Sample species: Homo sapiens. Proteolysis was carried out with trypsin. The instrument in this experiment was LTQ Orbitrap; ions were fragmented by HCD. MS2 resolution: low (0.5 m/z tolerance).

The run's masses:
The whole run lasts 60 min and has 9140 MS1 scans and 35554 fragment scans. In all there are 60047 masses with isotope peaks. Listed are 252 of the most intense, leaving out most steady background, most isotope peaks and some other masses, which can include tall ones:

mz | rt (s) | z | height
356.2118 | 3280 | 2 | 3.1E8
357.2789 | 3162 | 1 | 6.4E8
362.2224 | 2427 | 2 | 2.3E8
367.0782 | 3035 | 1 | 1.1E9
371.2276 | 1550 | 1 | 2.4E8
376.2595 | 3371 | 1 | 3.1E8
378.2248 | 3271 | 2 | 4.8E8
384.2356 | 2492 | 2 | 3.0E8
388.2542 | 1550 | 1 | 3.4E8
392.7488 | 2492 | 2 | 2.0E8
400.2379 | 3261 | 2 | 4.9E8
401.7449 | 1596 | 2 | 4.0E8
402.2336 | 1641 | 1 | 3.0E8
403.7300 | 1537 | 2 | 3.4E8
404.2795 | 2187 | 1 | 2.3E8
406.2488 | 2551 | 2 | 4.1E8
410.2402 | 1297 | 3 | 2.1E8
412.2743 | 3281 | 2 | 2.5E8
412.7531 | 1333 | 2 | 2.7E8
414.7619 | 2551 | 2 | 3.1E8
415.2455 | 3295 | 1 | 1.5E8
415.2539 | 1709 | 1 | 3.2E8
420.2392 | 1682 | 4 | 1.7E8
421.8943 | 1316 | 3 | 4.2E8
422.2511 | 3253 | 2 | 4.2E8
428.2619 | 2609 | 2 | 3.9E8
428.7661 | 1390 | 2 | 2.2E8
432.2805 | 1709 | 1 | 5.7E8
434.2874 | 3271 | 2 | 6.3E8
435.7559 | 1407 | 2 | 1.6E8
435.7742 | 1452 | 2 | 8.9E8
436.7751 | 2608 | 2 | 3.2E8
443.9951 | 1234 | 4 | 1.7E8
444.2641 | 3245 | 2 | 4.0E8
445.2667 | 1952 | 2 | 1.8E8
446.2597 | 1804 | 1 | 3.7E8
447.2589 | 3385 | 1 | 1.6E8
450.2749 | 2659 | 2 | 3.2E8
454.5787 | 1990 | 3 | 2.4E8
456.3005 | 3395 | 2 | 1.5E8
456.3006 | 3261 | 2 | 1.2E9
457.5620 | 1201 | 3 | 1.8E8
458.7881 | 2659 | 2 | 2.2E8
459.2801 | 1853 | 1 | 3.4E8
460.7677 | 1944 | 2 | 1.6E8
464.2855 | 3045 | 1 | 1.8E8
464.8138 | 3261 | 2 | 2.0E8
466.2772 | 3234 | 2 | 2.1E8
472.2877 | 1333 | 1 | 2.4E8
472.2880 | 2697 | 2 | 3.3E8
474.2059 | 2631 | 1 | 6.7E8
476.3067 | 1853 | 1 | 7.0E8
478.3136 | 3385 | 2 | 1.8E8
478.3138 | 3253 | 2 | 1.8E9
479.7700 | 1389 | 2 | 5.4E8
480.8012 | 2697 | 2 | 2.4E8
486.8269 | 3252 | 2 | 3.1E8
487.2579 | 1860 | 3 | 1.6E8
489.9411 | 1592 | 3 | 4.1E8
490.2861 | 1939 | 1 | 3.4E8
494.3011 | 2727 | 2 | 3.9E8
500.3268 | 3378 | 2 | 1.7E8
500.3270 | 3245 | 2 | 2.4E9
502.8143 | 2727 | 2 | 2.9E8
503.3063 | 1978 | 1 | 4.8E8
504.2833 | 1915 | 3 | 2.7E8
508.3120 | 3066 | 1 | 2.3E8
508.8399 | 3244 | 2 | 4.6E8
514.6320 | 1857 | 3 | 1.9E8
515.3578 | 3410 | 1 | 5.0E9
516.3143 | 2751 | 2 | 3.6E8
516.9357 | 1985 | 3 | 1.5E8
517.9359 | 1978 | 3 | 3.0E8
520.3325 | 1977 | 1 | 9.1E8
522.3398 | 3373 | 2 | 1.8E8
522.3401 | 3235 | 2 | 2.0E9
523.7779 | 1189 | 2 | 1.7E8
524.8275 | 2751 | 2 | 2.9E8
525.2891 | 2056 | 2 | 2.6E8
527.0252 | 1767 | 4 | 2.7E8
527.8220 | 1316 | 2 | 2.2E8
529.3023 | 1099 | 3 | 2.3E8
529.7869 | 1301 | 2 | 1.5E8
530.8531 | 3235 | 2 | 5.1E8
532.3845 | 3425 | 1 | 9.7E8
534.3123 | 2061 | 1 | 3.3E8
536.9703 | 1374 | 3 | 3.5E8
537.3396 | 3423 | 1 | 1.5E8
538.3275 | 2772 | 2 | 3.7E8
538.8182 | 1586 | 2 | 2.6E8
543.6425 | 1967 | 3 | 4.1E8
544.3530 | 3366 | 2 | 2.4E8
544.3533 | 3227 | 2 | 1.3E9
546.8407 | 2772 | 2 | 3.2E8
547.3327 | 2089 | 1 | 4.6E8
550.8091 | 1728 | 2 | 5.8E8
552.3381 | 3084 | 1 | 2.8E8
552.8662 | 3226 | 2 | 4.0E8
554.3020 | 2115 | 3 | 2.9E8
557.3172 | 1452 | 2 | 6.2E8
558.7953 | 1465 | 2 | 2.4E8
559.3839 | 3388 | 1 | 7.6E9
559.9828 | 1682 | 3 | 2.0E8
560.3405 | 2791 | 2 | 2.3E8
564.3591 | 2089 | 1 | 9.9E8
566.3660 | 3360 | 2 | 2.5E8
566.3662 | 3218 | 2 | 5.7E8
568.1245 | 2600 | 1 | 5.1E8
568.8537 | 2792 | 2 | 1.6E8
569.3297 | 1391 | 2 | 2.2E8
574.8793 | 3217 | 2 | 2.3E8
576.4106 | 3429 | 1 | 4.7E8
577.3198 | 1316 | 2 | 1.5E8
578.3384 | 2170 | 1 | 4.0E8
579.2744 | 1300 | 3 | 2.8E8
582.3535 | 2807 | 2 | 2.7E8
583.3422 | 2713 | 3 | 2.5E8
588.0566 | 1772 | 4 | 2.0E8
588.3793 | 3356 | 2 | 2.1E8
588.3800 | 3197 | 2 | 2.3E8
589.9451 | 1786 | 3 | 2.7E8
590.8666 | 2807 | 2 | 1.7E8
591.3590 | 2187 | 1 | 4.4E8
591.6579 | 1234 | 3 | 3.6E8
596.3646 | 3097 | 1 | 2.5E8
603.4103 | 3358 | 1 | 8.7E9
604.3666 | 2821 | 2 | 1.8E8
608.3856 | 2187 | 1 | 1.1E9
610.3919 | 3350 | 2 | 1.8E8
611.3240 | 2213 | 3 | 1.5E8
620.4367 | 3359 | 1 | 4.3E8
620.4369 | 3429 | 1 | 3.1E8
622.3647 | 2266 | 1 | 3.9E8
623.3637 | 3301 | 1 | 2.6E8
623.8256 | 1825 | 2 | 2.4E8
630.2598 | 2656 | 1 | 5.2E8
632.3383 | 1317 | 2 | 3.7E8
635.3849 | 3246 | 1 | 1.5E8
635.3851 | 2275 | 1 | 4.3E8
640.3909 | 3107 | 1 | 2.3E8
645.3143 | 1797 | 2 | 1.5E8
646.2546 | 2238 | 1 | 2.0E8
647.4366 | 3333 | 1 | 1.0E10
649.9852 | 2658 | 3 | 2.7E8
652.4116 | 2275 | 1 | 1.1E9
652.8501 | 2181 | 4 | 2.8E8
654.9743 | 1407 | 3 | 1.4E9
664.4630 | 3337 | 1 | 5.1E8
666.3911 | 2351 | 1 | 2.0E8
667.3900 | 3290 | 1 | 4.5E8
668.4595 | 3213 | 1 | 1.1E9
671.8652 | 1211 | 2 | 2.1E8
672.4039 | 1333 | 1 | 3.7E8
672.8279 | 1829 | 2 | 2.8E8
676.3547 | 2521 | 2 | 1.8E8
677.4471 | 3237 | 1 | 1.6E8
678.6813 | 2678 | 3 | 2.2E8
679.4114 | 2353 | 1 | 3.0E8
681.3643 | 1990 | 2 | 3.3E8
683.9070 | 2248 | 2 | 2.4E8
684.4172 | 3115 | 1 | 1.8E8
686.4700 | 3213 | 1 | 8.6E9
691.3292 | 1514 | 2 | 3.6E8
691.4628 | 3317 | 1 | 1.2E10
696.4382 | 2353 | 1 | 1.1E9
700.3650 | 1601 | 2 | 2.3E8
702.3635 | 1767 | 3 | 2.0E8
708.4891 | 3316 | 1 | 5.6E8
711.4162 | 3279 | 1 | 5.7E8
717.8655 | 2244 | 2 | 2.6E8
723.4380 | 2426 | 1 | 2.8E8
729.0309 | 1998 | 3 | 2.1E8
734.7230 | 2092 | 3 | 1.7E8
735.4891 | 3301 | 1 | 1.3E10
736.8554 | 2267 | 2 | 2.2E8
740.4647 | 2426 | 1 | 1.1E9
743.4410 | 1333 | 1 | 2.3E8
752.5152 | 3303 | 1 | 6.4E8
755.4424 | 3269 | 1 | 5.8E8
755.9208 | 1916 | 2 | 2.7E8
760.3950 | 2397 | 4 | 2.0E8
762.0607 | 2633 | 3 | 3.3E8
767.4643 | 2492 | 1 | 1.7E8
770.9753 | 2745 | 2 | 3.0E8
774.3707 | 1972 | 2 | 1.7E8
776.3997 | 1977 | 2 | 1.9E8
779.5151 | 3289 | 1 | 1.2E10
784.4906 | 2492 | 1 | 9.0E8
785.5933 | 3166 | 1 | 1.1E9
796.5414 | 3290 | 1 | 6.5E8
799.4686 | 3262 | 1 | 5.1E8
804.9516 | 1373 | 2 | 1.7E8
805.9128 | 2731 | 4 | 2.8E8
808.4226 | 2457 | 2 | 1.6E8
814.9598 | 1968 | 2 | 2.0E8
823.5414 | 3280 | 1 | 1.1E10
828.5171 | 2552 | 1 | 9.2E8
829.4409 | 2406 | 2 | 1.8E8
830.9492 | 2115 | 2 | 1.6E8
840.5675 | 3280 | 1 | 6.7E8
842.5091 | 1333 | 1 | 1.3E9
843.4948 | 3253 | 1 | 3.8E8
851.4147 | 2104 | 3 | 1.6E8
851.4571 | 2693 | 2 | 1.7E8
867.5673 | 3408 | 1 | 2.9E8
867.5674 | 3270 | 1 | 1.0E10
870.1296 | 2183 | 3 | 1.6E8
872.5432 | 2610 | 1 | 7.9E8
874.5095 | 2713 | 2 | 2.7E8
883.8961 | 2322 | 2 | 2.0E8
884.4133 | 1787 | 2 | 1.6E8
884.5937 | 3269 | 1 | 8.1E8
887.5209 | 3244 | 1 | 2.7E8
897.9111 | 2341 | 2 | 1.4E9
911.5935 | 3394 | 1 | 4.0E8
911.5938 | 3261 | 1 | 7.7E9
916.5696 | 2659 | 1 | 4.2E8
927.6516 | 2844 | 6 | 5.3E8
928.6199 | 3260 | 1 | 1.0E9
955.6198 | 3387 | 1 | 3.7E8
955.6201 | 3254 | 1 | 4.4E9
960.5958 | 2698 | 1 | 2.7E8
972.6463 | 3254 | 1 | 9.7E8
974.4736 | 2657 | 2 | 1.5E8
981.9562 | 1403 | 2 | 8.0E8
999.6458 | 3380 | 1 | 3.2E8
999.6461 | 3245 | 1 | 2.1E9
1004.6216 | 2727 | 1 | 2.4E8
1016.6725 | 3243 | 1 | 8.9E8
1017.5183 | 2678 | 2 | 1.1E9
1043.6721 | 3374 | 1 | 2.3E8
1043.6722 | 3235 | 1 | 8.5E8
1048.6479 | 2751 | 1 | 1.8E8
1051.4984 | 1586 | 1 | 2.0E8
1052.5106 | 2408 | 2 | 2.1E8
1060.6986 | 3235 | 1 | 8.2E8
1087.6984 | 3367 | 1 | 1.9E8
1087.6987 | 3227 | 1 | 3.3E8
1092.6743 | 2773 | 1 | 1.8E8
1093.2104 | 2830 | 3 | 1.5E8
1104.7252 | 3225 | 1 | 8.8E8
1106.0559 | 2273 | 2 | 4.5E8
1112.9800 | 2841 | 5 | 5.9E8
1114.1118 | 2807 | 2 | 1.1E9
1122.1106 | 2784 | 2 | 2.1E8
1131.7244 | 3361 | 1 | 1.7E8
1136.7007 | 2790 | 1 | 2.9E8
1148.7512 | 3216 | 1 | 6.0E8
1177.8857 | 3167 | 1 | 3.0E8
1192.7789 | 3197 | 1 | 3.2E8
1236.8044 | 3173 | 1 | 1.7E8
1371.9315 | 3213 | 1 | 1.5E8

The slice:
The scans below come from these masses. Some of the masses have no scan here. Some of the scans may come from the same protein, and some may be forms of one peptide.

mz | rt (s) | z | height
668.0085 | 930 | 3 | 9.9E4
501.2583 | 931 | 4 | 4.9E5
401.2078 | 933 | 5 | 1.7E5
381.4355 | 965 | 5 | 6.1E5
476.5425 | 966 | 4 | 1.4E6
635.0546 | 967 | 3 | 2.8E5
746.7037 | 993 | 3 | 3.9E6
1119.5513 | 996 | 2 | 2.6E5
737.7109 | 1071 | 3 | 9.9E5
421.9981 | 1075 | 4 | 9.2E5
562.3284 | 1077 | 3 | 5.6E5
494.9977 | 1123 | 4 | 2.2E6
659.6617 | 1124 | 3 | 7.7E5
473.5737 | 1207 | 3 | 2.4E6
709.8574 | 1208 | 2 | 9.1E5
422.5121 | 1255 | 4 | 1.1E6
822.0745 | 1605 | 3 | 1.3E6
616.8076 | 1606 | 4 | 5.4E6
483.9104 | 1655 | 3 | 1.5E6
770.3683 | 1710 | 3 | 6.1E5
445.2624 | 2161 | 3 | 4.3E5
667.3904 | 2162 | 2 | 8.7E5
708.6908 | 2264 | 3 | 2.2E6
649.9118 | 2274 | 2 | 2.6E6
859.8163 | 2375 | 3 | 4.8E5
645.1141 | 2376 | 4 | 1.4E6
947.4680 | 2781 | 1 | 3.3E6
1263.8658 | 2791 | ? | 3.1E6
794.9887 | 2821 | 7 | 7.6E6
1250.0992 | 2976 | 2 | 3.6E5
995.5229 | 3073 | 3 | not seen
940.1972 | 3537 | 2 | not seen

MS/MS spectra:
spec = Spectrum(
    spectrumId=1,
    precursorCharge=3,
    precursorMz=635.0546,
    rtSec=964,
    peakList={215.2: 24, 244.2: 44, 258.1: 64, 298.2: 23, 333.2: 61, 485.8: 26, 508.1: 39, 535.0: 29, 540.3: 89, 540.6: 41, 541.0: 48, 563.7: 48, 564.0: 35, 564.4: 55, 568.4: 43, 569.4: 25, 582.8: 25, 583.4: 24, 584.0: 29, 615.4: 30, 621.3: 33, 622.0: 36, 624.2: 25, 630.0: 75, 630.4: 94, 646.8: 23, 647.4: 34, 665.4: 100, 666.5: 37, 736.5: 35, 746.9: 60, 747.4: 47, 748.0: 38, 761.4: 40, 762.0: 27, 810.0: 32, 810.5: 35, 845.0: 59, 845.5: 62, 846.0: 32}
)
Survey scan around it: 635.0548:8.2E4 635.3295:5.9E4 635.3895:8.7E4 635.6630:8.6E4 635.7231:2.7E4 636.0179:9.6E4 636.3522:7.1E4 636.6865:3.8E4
Proposed sequence: ITPVTVKAQTKAPPKPAR
How sure: 90%
From: Nucleolar and coiled-body phosphoprotein 1 (NOLC1, Q14978)
Fragment assignments: [(568.4, "y5"), (665.4, "y6"), (736.5, "y7"), (582.8, "y11++"), (646.8, "y12++"), (746.9, "y14++"), (845.5, "y16++"), (564.0, "y16+++"), (215.2, "b2"), (810.5, "b8"), (666.5, "y6 iso1")]

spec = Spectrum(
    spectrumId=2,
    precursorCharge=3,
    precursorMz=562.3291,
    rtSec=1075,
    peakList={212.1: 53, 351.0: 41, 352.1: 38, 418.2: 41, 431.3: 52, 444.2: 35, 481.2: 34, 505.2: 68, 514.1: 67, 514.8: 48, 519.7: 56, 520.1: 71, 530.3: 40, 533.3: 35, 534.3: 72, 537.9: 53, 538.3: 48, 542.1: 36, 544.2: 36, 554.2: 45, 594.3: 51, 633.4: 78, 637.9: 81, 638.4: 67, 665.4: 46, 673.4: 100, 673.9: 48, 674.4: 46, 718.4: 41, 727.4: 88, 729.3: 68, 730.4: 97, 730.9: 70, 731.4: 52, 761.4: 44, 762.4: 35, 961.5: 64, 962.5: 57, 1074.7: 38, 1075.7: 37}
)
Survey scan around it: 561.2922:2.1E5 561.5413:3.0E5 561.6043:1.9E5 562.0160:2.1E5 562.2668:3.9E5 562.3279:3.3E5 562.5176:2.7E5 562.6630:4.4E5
Proposed sequence: AGPNASIISLKSDKKR
How sure: 99%
From: RNA cytidine acetyltransferase (NAT10, Q9H0A0)
Fragment assignments: [(431.3, "y3"), (633.4, "y5"), (761.4, "y6"), (961.5, "y8"), (1074.7, "y9"), (537.9, "y9++"), (594.3, "y10++"), (637.9, "y11++"), (673.4, "y12++"), (730.4, "y13++")]

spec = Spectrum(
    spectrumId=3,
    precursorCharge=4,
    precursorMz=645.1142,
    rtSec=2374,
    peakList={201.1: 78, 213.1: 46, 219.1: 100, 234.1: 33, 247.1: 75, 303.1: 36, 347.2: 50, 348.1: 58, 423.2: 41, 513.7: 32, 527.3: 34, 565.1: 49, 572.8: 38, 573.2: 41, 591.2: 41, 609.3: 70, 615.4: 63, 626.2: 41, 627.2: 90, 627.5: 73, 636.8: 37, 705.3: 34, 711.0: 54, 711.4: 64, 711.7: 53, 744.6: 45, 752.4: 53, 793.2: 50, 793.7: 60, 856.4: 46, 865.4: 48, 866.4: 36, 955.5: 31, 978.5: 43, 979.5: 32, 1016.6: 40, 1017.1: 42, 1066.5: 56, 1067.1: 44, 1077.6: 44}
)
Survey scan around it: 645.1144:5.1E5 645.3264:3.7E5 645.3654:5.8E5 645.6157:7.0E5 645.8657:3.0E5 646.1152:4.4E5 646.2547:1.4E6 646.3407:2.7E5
Proposed sequence: SLFVVVGDRGKDQVVILHHMLSK
How sure: 99%
From: RNA cytidine acetyltransferase (NAT10, Q9H0A0)
Fragment assignments: [(234.1, "y2"), (347.2, "y3"), (615.4, "y5"), (752.4, "y6"), (865.4, "y7"), (978.5, "y8"), (1077.6, "y9"), (626.2, "y16+++"), (1016.6, "y18++"), (1066.5, "y19++"), (201.1, "b2"), (348.1, "b3"), (955.5, "b9-H2O"), (979.5, "y8 iso1")]

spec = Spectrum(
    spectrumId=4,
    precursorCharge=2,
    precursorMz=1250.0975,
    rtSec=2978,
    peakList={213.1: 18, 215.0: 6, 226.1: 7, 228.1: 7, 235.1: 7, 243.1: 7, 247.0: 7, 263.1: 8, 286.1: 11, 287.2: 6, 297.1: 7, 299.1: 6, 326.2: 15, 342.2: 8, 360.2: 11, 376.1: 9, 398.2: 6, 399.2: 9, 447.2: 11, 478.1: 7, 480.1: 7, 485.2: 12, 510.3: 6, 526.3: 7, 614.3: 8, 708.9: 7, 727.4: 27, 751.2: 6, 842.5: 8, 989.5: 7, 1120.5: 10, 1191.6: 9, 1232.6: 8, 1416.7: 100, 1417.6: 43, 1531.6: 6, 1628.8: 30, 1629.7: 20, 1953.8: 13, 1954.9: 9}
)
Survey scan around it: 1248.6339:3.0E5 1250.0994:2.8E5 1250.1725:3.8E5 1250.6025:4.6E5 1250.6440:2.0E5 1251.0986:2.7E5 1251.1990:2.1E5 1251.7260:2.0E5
Proposed sequence: LAVDFPDLPDPQAMFDIEYFR
How sure: 98%
From: NAD-dependent protein deacetylase sirtuin-1 (SIRT1, Q96EB6)
Fragment assignments: [(485.2, "y3"), (614.3, "y4"), (727.4, "y5"), (842.5, "y6"), (989.5, "y7"), (1120.5, "y8"), (1191.6, "y9"), (1416.7, "y11"), (708.9, "y11++"), (1531.6, "y12"), (1628.8, "y13"), (1953.8, "y16"), (399.2, "b4"), (1417.6, "y11 iso1"), (1629.7, "y13 iso1"), (1954.9, "y16 iso1")]

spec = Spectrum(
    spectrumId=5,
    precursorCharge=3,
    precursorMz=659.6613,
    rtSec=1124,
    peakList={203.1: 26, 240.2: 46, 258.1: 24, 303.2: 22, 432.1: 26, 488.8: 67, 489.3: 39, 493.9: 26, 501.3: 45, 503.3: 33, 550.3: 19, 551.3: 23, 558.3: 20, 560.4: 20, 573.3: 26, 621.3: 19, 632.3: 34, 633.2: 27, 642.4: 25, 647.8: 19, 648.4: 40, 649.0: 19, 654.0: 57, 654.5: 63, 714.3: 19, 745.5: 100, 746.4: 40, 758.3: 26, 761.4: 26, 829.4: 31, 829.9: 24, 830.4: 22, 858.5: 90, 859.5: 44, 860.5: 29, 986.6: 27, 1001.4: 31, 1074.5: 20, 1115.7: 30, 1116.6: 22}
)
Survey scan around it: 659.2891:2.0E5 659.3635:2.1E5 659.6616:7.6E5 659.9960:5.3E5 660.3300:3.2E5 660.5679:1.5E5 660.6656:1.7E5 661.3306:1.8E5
Proposed sequence: YRTEAHQDVVGRFNER
How sure: 90%
From: RNA cytidine acetyltransferase (NAT10, Q9H0A0)
Fragment assignments: [(488.8, "y8++"), (714.3, "y12++"), (829.4, "y14++"), (550.3, "b4"), (621.3, "b5"), (758.3, "b6"), (1001.4, "b8"), (501.3, "b8++"), (551.3, "b9++"), (761.4, "y6-NH3"), (1074.5, "y9-NH3"), (303.2, "b2-NH3"), (654.0, "precursor-H2O+++")]

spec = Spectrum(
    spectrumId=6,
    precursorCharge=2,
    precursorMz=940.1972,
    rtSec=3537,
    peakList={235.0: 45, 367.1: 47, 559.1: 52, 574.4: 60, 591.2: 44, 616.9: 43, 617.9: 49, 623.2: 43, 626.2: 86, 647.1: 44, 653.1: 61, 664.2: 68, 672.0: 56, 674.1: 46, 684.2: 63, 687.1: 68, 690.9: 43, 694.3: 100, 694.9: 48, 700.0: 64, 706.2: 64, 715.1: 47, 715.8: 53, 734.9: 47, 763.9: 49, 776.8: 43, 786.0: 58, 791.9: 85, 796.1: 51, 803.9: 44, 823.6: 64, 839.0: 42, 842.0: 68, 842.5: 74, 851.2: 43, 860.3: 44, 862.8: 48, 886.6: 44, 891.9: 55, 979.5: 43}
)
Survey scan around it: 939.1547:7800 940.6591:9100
Proposed sequence: unassigned

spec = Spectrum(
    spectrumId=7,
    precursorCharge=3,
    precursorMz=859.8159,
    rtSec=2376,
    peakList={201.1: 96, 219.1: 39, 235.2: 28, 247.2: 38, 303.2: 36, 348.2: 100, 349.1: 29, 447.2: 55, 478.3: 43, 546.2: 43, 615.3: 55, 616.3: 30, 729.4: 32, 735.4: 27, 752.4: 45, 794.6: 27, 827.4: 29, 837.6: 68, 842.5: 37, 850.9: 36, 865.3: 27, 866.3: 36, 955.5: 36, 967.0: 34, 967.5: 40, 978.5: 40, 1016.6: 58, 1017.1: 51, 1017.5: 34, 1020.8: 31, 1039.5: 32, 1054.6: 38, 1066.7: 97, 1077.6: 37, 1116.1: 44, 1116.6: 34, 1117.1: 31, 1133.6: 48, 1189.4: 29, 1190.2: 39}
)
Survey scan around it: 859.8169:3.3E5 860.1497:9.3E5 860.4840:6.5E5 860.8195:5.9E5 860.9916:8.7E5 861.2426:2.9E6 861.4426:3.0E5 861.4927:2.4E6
The same neutral mass as scan 3, in a different charge state and at about the same time. Recurring here: that scan's b2, b3, y5, y6, y7, y8, y9 and y18++.
Proposed sequence: SLFVVVGDRGKDQVVILHHMLSK
How sure: 99%
From: RNA cytidine acetyltransferase (NAT10, Q9H0A0)
Fragment assignments: [(478.3, "y4"), (615.3, "y5"), (752.4, "y6"), (865.3, "y7"), (978.5, "y8"), (1077.6, "y9"), (967.5, "y17++"), (1016.6, "y18++"), (1189.4, "y21++"), (201.1, "b2"), (348.2, "b3"), (447.2, "b4"), (546.2, "b5"), (735.4, "y6-NH3"), (794.6, "y14-NH3++"), (1116.1, "b20++ or y20++")]

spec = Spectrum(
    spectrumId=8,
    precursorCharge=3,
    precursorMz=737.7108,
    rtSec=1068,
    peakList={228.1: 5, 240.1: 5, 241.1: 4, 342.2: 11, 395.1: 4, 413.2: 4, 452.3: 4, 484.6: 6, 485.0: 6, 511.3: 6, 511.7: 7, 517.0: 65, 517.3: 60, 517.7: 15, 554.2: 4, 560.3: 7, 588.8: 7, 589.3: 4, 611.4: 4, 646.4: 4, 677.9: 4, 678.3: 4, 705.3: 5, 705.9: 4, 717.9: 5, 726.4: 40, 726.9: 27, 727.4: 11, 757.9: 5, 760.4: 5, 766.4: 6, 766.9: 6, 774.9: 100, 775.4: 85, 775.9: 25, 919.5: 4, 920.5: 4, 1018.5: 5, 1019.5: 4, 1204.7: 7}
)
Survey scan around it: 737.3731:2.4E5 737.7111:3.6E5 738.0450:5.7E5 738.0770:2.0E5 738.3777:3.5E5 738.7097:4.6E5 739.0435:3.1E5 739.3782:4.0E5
Proposed sequence: VLGSSTSATNSTSVSSRKAENK
How sure: 25%
Fragment assignments: [(589.3, "y5"), (919.5, "y8"), (1018.5, "y9"), (517.3, "a6"), (1019.5, "y9 iso1")]

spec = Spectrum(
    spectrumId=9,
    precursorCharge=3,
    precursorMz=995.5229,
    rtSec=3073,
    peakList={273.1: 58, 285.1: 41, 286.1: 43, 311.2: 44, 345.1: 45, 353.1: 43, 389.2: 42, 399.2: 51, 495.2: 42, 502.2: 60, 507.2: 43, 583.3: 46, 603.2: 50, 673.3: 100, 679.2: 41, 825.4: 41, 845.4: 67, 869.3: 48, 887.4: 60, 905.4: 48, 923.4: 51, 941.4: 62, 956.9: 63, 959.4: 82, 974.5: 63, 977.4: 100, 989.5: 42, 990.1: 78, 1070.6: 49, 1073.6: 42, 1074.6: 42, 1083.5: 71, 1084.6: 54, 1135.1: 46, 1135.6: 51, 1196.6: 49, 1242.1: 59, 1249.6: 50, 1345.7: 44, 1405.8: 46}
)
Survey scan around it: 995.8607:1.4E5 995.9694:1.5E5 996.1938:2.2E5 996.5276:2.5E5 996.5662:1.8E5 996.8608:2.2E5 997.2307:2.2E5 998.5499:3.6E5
Proposed sequence: [+42.0106]-AAFRDIEEVSQGLLSLLGANRAEAQQR
How sure: 90%
From: Kinetochore protein Spc24 (SPC24, Q8NBT2)
Fragment assignments: [(502.2, "y4"), (956.9, "y18++"), (1070.6, "y20++"), (1135.1, "y21++"), (1249.6, "y23++"), (603.2, "b5"), (845.4, "b7"), (974.5, "b8"), (1073.6, "b9"), (1345.7, "b12"), (673.3, "b12++"), (1242.1, "b23++"), (1405.8, "b26++"), (285.1, "y2-H2O"), (989.5, "precursor-H2O+++")]

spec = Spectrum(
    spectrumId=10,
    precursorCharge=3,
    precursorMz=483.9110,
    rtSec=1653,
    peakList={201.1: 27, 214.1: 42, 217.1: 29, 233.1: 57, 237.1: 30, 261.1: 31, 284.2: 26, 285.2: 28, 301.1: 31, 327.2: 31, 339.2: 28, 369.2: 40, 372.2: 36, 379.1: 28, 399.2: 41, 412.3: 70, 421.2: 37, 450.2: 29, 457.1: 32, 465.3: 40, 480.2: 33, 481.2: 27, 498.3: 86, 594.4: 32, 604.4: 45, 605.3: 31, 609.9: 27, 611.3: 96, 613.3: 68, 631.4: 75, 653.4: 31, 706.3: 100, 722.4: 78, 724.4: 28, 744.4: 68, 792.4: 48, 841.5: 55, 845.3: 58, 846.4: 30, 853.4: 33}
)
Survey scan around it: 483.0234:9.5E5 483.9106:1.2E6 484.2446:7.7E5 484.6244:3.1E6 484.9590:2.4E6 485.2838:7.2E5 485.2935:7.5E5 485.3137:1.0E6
Proposed sequence: QLYTVTMDVHSR
How sure: 99%
From: RNA cytidine acetyltransferase (NAT10, Q9H0A0)
Fragment assignments: [(399.2, "y3"), (498.3, "y4"), (613.3, "y5"), (744.4, "y6"), (845.3, "y7"), (706.3, "b6"), (214.1, "a2"), (846.4, "y7 iso1")]

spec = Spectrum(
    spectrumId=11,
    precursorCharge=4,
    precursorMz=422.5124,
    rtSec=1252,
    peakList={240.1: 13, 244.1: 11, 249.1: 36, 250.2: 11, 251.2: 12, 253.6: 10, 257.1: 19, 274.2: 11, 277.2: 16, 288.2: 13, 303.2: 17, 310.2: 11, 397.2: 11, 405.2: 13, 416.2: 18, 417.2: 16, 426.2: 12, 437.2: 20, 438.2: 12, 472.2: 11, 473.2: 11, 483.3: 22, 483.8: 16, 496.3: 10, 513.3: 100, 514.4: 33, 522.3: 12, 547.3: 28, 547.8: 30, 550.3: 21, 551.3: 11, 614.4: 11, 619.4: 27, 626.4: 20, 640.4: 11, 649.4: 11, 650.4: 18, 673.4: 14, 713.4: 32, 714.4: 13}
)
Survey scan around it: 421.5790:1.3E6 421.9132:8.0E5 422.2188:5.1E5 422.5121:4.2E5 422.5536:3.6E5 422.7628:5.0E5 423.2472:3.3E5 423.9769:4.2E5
Proposed sequence: YLLAKDQTKIPIKR
How sure: 99%
From: Melanoma-associated antigen D2 (MAGED2, Q9UNF1)
Fragment assignments: [(303.2, "y2"), (416.2, "y3"), (513.3, "y4"), (626.4, "y5"), (614.4, "y10++"), (649.4, "y11++"), (277.2, "b2"), (496.3, "y4-NH3"), (249.1, "a2"), (514.4, "y4 iso1")]

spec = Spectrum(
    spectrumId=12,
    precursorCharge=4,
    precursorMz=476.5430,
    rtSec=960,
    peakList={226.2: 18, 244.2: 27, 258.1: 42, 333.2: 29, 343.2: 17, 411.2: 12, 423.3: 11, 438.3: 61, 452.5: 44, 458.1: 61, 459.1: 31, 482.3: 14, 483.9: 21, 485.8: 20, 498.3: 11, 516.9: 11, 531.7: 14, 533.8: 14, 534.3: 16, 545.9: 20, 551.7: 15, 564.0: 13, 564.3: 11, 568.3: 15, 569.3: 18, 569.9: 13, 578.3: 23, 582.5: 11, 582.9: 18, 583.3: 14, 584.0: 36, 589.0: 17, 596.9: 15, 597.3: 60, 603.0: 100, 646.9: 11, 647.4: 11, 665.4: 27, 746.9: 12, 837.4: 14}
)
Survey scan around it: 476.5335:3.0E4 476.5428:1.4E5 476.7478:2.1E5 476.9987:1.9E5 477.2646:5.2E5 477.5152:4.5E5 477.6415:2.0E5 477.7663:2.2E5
Same neutral mass as scan 1, in a different charge state and at about the same time. Shared peaks include scan 1's y5, y6, y11++, y12++, y14++ and y16+++.
Proposed sequence: ITPVTVKAQTKAPPKPAR
How sure: 99%
From: Nucleolar and coiled-body phosphoprotein 1 (NOLC1, Q14978)
Fragment assignments: [(343.2, "y3"), (568.3, "y5"), (665.4, "y6"), (333.2, "y6++"), (582.9, "y11++"), (646.9, "y12++"), (746.9, "y14++"), (564.0, "y16+++"), (597.3, "y17+++"), (411.2, "b4")]

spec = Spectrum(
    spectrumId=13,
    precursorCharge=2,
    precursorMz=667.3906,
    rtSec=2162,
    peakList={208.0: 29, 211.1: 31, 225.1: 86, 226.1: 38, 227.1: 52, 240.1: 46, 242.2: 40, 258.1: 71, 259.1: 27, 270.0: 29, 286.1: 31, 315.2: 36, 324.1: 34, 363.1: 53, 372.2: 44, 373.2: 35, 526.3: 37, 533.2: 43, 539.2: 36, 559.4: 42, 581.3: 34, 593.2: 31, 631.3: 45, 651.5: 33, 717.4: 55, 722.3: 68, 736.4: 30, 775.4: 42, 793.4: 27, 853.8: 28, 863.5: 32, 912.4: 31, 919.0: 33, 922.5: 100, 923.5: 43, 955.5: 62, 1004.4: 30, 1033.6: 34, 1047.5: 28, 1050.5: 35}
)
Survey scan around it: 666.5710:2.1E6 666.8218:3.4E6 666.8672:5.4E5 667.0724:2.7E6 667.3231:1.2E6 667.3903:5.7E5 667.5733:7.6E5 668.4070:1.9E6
Proposed sequence: AVLKFIEGISEK
How sure: 90%
From: RNA cytidine acetyltransferase (NAT10, Q9H0A0)
Fragment assignments: [(363.1, "y3"), (533.2, "y5"), (775.4, "y7"), (922.5, "y8"), (1050.5, "y9"), (559.4, "b5"), (923.5, "y8 iso1")]

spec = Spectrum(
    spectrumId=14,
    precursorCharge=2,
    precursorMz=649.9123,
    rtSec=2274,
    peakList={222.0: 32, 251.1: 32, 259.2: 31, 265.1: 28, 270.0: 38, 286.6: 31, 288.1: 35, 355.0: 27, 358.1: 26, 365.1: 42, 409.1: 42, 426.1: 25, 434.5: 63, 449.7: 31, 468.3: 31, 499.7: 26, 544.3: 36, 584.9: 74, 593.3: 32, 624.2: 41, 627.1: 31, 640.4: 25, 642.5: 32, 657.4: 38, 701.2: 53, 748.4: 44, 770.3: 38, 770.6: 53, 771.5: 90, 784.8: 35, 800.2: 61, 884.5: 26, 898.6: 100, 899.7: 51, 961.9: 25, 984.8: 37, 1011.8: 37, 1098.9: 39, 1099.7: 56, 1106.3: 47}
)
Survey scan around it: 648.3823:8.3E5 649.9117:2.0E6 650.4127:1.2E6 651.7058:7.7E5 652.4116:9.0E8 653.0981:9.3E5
Proposed sequence: SLSLKLIQQLR
How sure: 99%
From: RNA cytidine acetyltransferase (NAT10, Q9H0A0)
Fragment assignments: [(544.3, "y4"), (657.4, "y5"), (770.6, "y6"), (898.6, "y7"), (1011.8, "y8"), (1098.9, "y9"), (265.1, "b5++"), (642.5, "b6"), (640.4, "y5-NH3"), (288.1, "y2 or b3"), (899.7, "y7 iso1")]

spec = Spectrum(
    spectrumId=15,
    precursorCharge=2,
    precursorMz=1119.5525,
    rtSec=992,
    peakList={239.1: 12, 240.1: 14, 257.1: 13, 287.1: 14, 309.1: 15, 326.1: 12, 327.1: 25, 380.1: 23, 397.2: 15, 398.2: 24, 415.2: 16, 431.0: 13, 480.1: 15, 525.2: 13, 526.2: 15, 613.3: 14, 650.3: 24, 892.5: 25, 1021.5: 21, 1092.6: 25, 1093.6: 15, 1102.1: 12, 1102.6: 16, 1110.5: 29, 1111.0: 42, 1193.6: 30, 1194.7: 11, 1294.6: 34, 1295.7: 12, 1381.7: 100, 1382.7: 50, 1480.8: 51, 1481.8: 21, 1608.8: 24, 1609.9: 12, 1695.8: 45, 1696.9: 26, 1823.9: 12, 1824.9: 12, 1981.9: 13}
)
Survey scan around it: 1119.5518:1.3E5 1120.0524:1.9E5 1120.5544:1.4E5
Proposed sequence: QQSAQSQVSTTAENKTTTTAR
How sure: 99%
From: RNA cytidine acetyltransferase (NAT10, Q9H0A0)
Fragment assignments: [(650.3, "y6"), (892.5, "y8"), (1021.5, "y9"), (1092.6, "y10"), (1193.6, "y11"), (1294.6, "y12"), (1381.7, "y13"), (1480.8, "y14"), (1608.8, "y15"), (1695.8, "y16"), (1823.9, "y17"), (1981.9, "y19"), (257.1, "b2"), (415.2, "b4"), (239.1, "b2-H2O"), (240.1, "b2-NH3"), (326.1, "b3-H2O"), (327.1, "b3-NH3"), (397.2, "b4-H2O"), (398.2, "b4-NH3"), (525.2, "b5-H2O"), (526.2, "b5-NH3"), (613.3, "b6-NH3"), (1111.0, "precursor-H2O++"), (1093.6, "y10 iso1"), (1194.7, "y11 iso1"), (1295.7, "y12 iso1"), (1382.7, "y13 iso1"), (1481.8, "y14 iso1"), (1609.9, "y15 iso1"), (1696.9, "y16 iso1"), (1824.9, "y17 iso1")]

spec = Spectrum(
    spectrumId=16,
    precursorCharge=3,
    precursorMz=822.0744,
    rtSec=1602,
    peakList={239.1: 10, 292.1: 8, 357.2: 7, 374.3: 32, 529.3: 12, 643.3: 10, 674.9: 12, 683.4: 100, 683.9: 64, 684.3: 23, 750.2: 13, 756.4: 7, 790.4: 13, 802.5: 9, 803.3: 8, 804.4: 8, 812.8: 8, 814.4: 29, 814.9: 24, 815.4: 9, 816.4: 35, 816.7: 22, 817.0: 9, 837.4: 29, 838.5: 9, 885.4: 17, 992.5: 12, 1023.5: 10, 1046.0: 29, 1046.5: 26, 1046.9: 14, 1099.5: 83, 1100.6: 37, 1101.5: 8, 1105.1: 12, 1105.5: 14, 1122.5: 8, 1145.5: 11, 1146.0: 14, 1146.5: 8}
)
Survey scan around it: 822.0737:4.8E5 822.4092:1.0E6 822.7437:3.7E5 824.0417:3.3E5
Proposed sequence: VREEEIEVDSRVADNSFDAKR
How sure: 99%
From: Nucleolar and coiled-body phosphoprotein 1 (NOLC1, Q14978)
Fragment assignments: [(374.3, "y3"), (837.4, "y7"), (1023.5, "y9"), (1122.5, "y10"), (683.4, "y12++"), (790.4, "y14++"), (1105.1, "y19++"), (643.3, "b5"), (756.4, "b6"), (885.4, "b7"), (1099.5, "b9"), (814.4, "b14++"), (1046.0, "b18++"), (1146.0, "b20++"), (239.1, "b2-NH3"), (816.4, "precursor-H2O+++"), (838.5, "y7 iso1"), (1100.6, "b9 iso1")]

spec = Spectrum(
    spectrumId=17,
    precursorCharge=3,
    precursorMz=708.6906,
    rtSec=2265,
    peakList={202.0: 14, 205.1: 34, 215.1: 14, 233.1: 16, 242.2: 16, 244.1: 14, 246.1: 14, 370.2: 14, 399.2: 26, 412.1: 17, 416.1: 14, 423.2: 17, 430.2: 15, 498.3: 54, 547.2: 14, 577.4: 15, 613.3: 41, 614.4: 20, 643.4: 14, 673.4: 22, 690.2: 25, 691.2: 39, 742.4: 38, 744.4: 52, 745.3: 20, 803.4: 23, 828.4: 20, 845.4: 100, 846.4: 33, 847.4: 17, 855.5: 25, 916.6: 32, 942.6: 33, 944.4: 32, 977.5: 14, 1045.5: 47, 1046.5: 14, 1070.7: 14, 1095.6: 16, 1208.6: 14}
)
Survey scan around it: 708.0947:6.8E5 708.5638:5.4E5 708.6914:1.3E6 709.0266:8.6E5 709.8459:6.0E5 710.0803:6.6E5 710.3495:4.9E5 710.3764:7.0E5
Against scan 10, this peptide measures about 674.34 Da heavier. Recurring here: scan 10's y3, y4, y5, y6 and y7.
Proposed sequence: TMNSLKQLYTVTMDVHSR
How sure: 99%
From: RNA cytidine acetyltransferase (NAT10, Q9H0A0)
Fragment assignments: [(399.2, "y3"), (498.3, "y4"), (613.3, "y5"), (744.4, "y6"), (845.4, "y7"), (423.2, "y7++"), (944.4, "y8"), (1045.5, "y9"), (1208.6, "y10"), (233.1, "b2"), (547.2, "b5"), (803.4, "b7"), (916.6, "b8"), (691.2, "b12++"), (244.1, "y2-H2O"), (828.4, "y7-NH3"), (215.1, "b2-H2O"), (416.1, "b4-H2O"), (205.1, "a2"), (614.4, "y5 iso1"), (745.3, "y6 iso1"), (846.4, "y7 iso1"), (1046.5, "y9 iso1")]

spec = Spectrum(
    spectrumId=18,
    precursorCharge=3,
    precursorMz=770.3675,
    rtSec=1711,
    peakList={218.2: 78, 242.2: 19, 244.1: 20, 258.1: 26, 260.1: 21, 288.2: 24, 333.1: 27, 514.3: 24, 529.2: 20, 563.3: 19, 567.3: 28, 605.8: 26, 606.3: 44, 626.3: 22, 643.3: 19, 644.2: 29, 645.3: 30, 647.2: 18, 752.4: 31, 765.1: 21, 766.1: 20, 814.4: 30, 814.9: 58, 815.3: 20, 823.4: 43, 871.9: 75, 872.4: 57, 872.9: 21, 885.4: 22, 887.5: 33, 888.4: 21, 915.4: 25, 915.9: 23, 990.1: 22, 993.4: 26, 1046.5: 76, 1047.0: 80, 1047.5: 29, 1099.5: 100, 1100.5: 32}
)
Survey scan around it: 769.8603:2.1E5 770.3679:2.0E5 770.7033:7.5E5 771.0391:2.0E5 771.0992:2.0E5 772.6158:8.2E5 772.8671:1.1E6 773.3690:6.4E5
Proposed sequence: VREEEIEVDSRVADN[+0.9840]SFDAK
How sure: 40%
From: Nucleolar and coiled-body phosphoprotein 1 (NOLC1, Q14978), if the peptide is right
Fragment assignments: [(218.2, "y2"), (333.1, "y3"), (567.3, "y5"), (605.8, "y11++"), (514.3, "b4"), (643.3, "b5"), (885.4, "b7"), (1099.5, "b9"), (814.4, "b14++"), (871.9, "b15++"), (915.4, "b16++"), (1046.5, "b18++"), (626.3, "b5-NH3"), (1100.5, "b9 iso1")]

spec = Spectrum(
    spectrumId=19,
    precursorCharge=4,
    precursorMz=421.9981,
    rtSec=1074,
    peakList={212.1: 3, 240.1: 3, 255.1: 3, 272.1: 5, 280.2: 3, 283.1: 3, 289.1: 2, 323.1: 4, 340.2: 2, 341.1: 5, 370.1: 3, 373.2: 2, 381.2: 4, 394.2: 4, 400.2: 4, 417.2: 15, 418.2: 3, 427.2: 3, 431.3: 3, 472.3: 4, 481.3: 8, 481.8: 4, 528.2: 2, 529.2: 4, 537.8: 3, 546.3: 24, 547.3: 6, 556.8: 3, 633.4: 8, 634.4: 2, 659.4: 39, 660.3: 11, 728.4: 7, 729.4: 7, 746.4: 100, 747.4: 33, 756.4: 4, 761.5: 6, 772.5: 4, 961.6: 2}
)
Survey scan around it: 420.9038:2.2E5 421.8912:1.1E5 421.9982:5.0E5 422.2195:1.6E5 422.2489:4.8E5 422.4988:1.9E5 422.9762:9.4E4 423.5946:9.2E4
The same neutral mass as scan 2, in a different charge state and at about the same time. Shared peaks include that scan's y3, y5, y6, y8 and y9++.
Proposed sequence: AGPNASIISLKSDKKR
How sure: 99%
From: RNA cytidine acetyltransferase (NAT10, Q9H0A0)
Fragment assignments: [(431.3, "y3"), (546.3, "y4"), (633.4, "y5"), (761.5, "y6"), (381.2, "y6++"), (961.6, "y8"), (537.8, "y9++"), (340.2, "b4"), (528.2, "y4-H2O"), (323.1, "b4-NH3"), (394.2, "b5-NH3"), (481.3, "y8++ or b6-NH3"), (547.3, "y4 iso1"), (634.4, "y5 iso1")]

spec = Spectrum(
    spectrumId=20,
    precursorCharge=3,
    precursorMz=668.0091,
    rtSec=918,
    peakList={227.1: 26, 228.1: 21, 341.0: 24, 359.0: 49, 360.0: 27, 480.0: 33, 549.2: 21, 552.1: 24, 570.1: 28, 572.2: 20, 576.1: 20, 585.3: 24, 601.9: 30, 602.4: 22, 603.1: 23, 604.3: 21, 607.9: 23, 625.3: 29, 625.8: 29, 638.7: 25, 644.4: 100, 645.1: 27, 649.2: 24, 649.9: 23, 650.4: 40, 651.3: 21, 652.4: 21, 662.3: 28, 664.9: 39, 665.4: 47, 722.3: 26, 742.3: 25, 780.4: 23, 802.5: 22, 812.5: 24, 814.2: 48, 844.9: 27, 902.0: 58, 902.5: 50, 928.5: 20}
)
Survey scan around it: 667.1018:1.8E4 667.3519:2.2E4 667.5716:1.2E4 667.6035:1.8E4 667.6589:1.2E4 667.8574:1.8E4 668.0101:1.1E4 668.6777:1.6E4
Proposed sequence: AGADEDDKGPRAPRPPQPK
How sure: 90%
From: Bromodomain-containing protein 2 (BRD2, P25440)
Fragment assignments: [(572.2, "y10++"), (664.9, "y12++"), (844.9, "y15++"), (902.0, "y16++"), (601.9, "y16+++"), (644.4, "y18+++"), (480.0, "b14+++"), (227.1, "y2-NH3"), (549.2, "y5-NH3"), (722.3, "y6 or y13++"), (802.5, "b8 or y7-NH3"), (928.5, "b18++ or y17-H2O++"), (662.3, "precursor-H2O+++")]

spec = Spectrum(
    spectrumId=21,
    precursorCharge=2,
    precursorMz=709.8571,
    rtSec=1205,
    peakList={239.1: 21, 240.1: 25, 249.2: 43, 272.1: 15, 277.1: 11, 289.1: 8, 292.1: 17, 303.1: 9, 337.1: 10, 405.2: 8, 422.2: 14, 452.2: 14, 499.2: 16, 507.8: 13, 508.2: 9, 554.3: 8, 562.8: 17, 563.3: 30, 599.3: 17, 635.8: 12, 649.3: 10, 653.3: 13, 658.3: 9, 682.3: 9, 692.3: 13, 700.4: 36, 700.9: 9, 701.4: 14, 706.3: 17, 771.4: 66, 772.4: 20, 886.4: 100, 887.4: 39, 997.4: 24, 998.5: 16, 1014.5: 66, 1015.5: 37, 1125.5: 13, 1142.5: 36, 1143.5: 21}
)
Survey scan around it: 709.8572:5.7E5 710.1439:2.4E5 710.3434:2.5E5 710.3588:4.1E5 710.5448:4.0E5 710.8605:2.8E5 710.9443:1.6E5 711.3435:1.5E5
Proposed sequence: IYQKDATFYNR
How sure: 99%
From: Protein KRI1 homolog (KRI1, Q8N9T8)
Fragment assignments: [(289.1, "y2"), (452.2, "y3"), (599.3, "y4"), (700.4, "y5"), (771.4, "y6"), (886.4, "y7"), (1014.5, "y8"), (507.8, "y8++"), (1142.5, "y9"), (653.3, "y10++"), (277.1, "b2"), (405.2, "b3"), (272.1, "y2-NH3"), (682.3, "y5-H2O"), (997.4, "y8-NH3"), (1125.5, "y9-NH3"), (562.8, "y9-H2O++"), (249.2, "a2"), (700.9, "precursor-H2O++"), (772.4, "y6 iso1"), (887.4, "y7 iso1"), (998.5, "y8-NH3 iso1"), (1015.5, "y8 iso1"), (1143.5, "y9 iso1")]

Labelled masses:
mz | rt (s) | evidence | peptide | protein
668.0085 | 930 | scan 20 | AGADEDDKGPRAPRPPQPK | BRD2
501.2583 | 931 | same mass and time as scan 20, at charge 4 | AGADEDDKGPRAPRPPQPK | BRD2
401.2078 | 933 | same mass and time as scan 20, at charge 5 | AGADEDDKGPRAPRPPQPK | BRD2
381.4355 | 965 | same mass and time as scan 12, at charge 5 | ITPVTVKAQTKAPPKPAR | NOLC1
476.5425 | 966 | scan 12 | ITPVTVKAQTKAPPKPAR | NOLC1
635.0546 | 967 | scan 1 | ITPVTVKAQTKAPPKPAR | NOLC1
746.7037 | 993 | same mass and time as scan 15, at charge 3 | QQSAQSQVSTTAENKTTTTAR | NAT10
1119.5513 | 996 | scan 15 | QQSAQSQVSTTAENKTTTTAR | NAT10
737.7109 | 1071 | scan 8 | VLGSSTSATNSTSVSSRKAENK (only a guess) | -
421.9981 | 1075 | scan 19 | AGPNASIISLKSDKKR | NAT10
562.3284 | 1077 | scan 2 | AGPNASIISLKSDKKR | NAT10
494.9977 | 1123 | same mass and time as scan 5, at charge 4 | YRTEAHQDVVGRFNER | NAT10
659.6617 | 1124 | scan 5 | YRTEAHQDVVGRFNER | NAT10
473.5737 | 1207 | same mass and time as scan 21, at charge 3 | IYQKDATFYNR | KRI1
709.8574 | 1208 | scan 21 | IYQKDATFYNR | KRI1
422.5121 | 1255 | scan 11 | YLLAKDQTKIPIKR | MAGED2
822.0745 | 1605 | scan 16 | VREEEIEVDSRVADNSFDAKR | NOLC1
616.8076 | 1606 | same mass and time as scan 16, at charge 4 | VREEEIEVDSRVADNSFDAKR | NOLC1
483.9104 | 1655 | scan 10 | QLYTVTMDVHSR | NAT10
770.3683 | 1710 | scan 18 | VREEEIEVDSRVADN[+0.9840]SFDAK (only a guess) | NOLC1, if the peptide is right
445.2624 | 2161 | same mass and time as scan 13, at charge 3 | AVLKFIEGISEK | NAT10
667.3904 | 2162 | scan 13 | AVLKFIEGISEK | NAT10
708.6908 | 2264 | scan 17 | TMNSLKQLYTVTMDVHSR | NAT10
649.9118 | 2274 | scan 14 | SLSLKLIQQLR | NAT10
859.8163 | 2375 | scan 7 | SLFVVVGDRGKDQVVILHHMLSK | NAT10
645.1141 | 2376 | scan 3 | SLFVVVGDRGKDQVVILHHMLSK | NAT10
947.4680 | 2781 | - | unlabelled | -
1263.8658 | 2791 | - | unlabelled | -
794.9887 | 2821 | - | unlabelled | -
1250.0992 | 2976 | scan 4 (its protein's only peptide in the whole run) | LAVDFPDLPDPQAMFDIEYFR | SIRT1 (rests on one peptide)
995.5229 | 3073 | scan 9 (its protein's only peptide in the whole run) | [+42.0106]-AAFRDIEEVSQGLLSLLGANRAEAQQR | SPC24 (rests on one peptide)
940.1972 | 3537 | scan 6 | unlabelled | -

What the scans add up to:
- Scans 1, 12 and 16: 2 peptides of Nucleolar and coiled-body phosphoprotein 1 (NOLC1, Q14978). These scans cover residues 187-204 and 628-648 of its 699 residues. Scan 18 may belong here too.
- Scans 2, 3, 5, 7, 10, 13, 14, 15, 17 and 19: 8 peptides of RNA cytidine acetyltransferase (NAT10, Q9H0A0). These scans cover residues 24-46, 153-186, 263-274, 422-453 and 979-994 of its 1025 residues.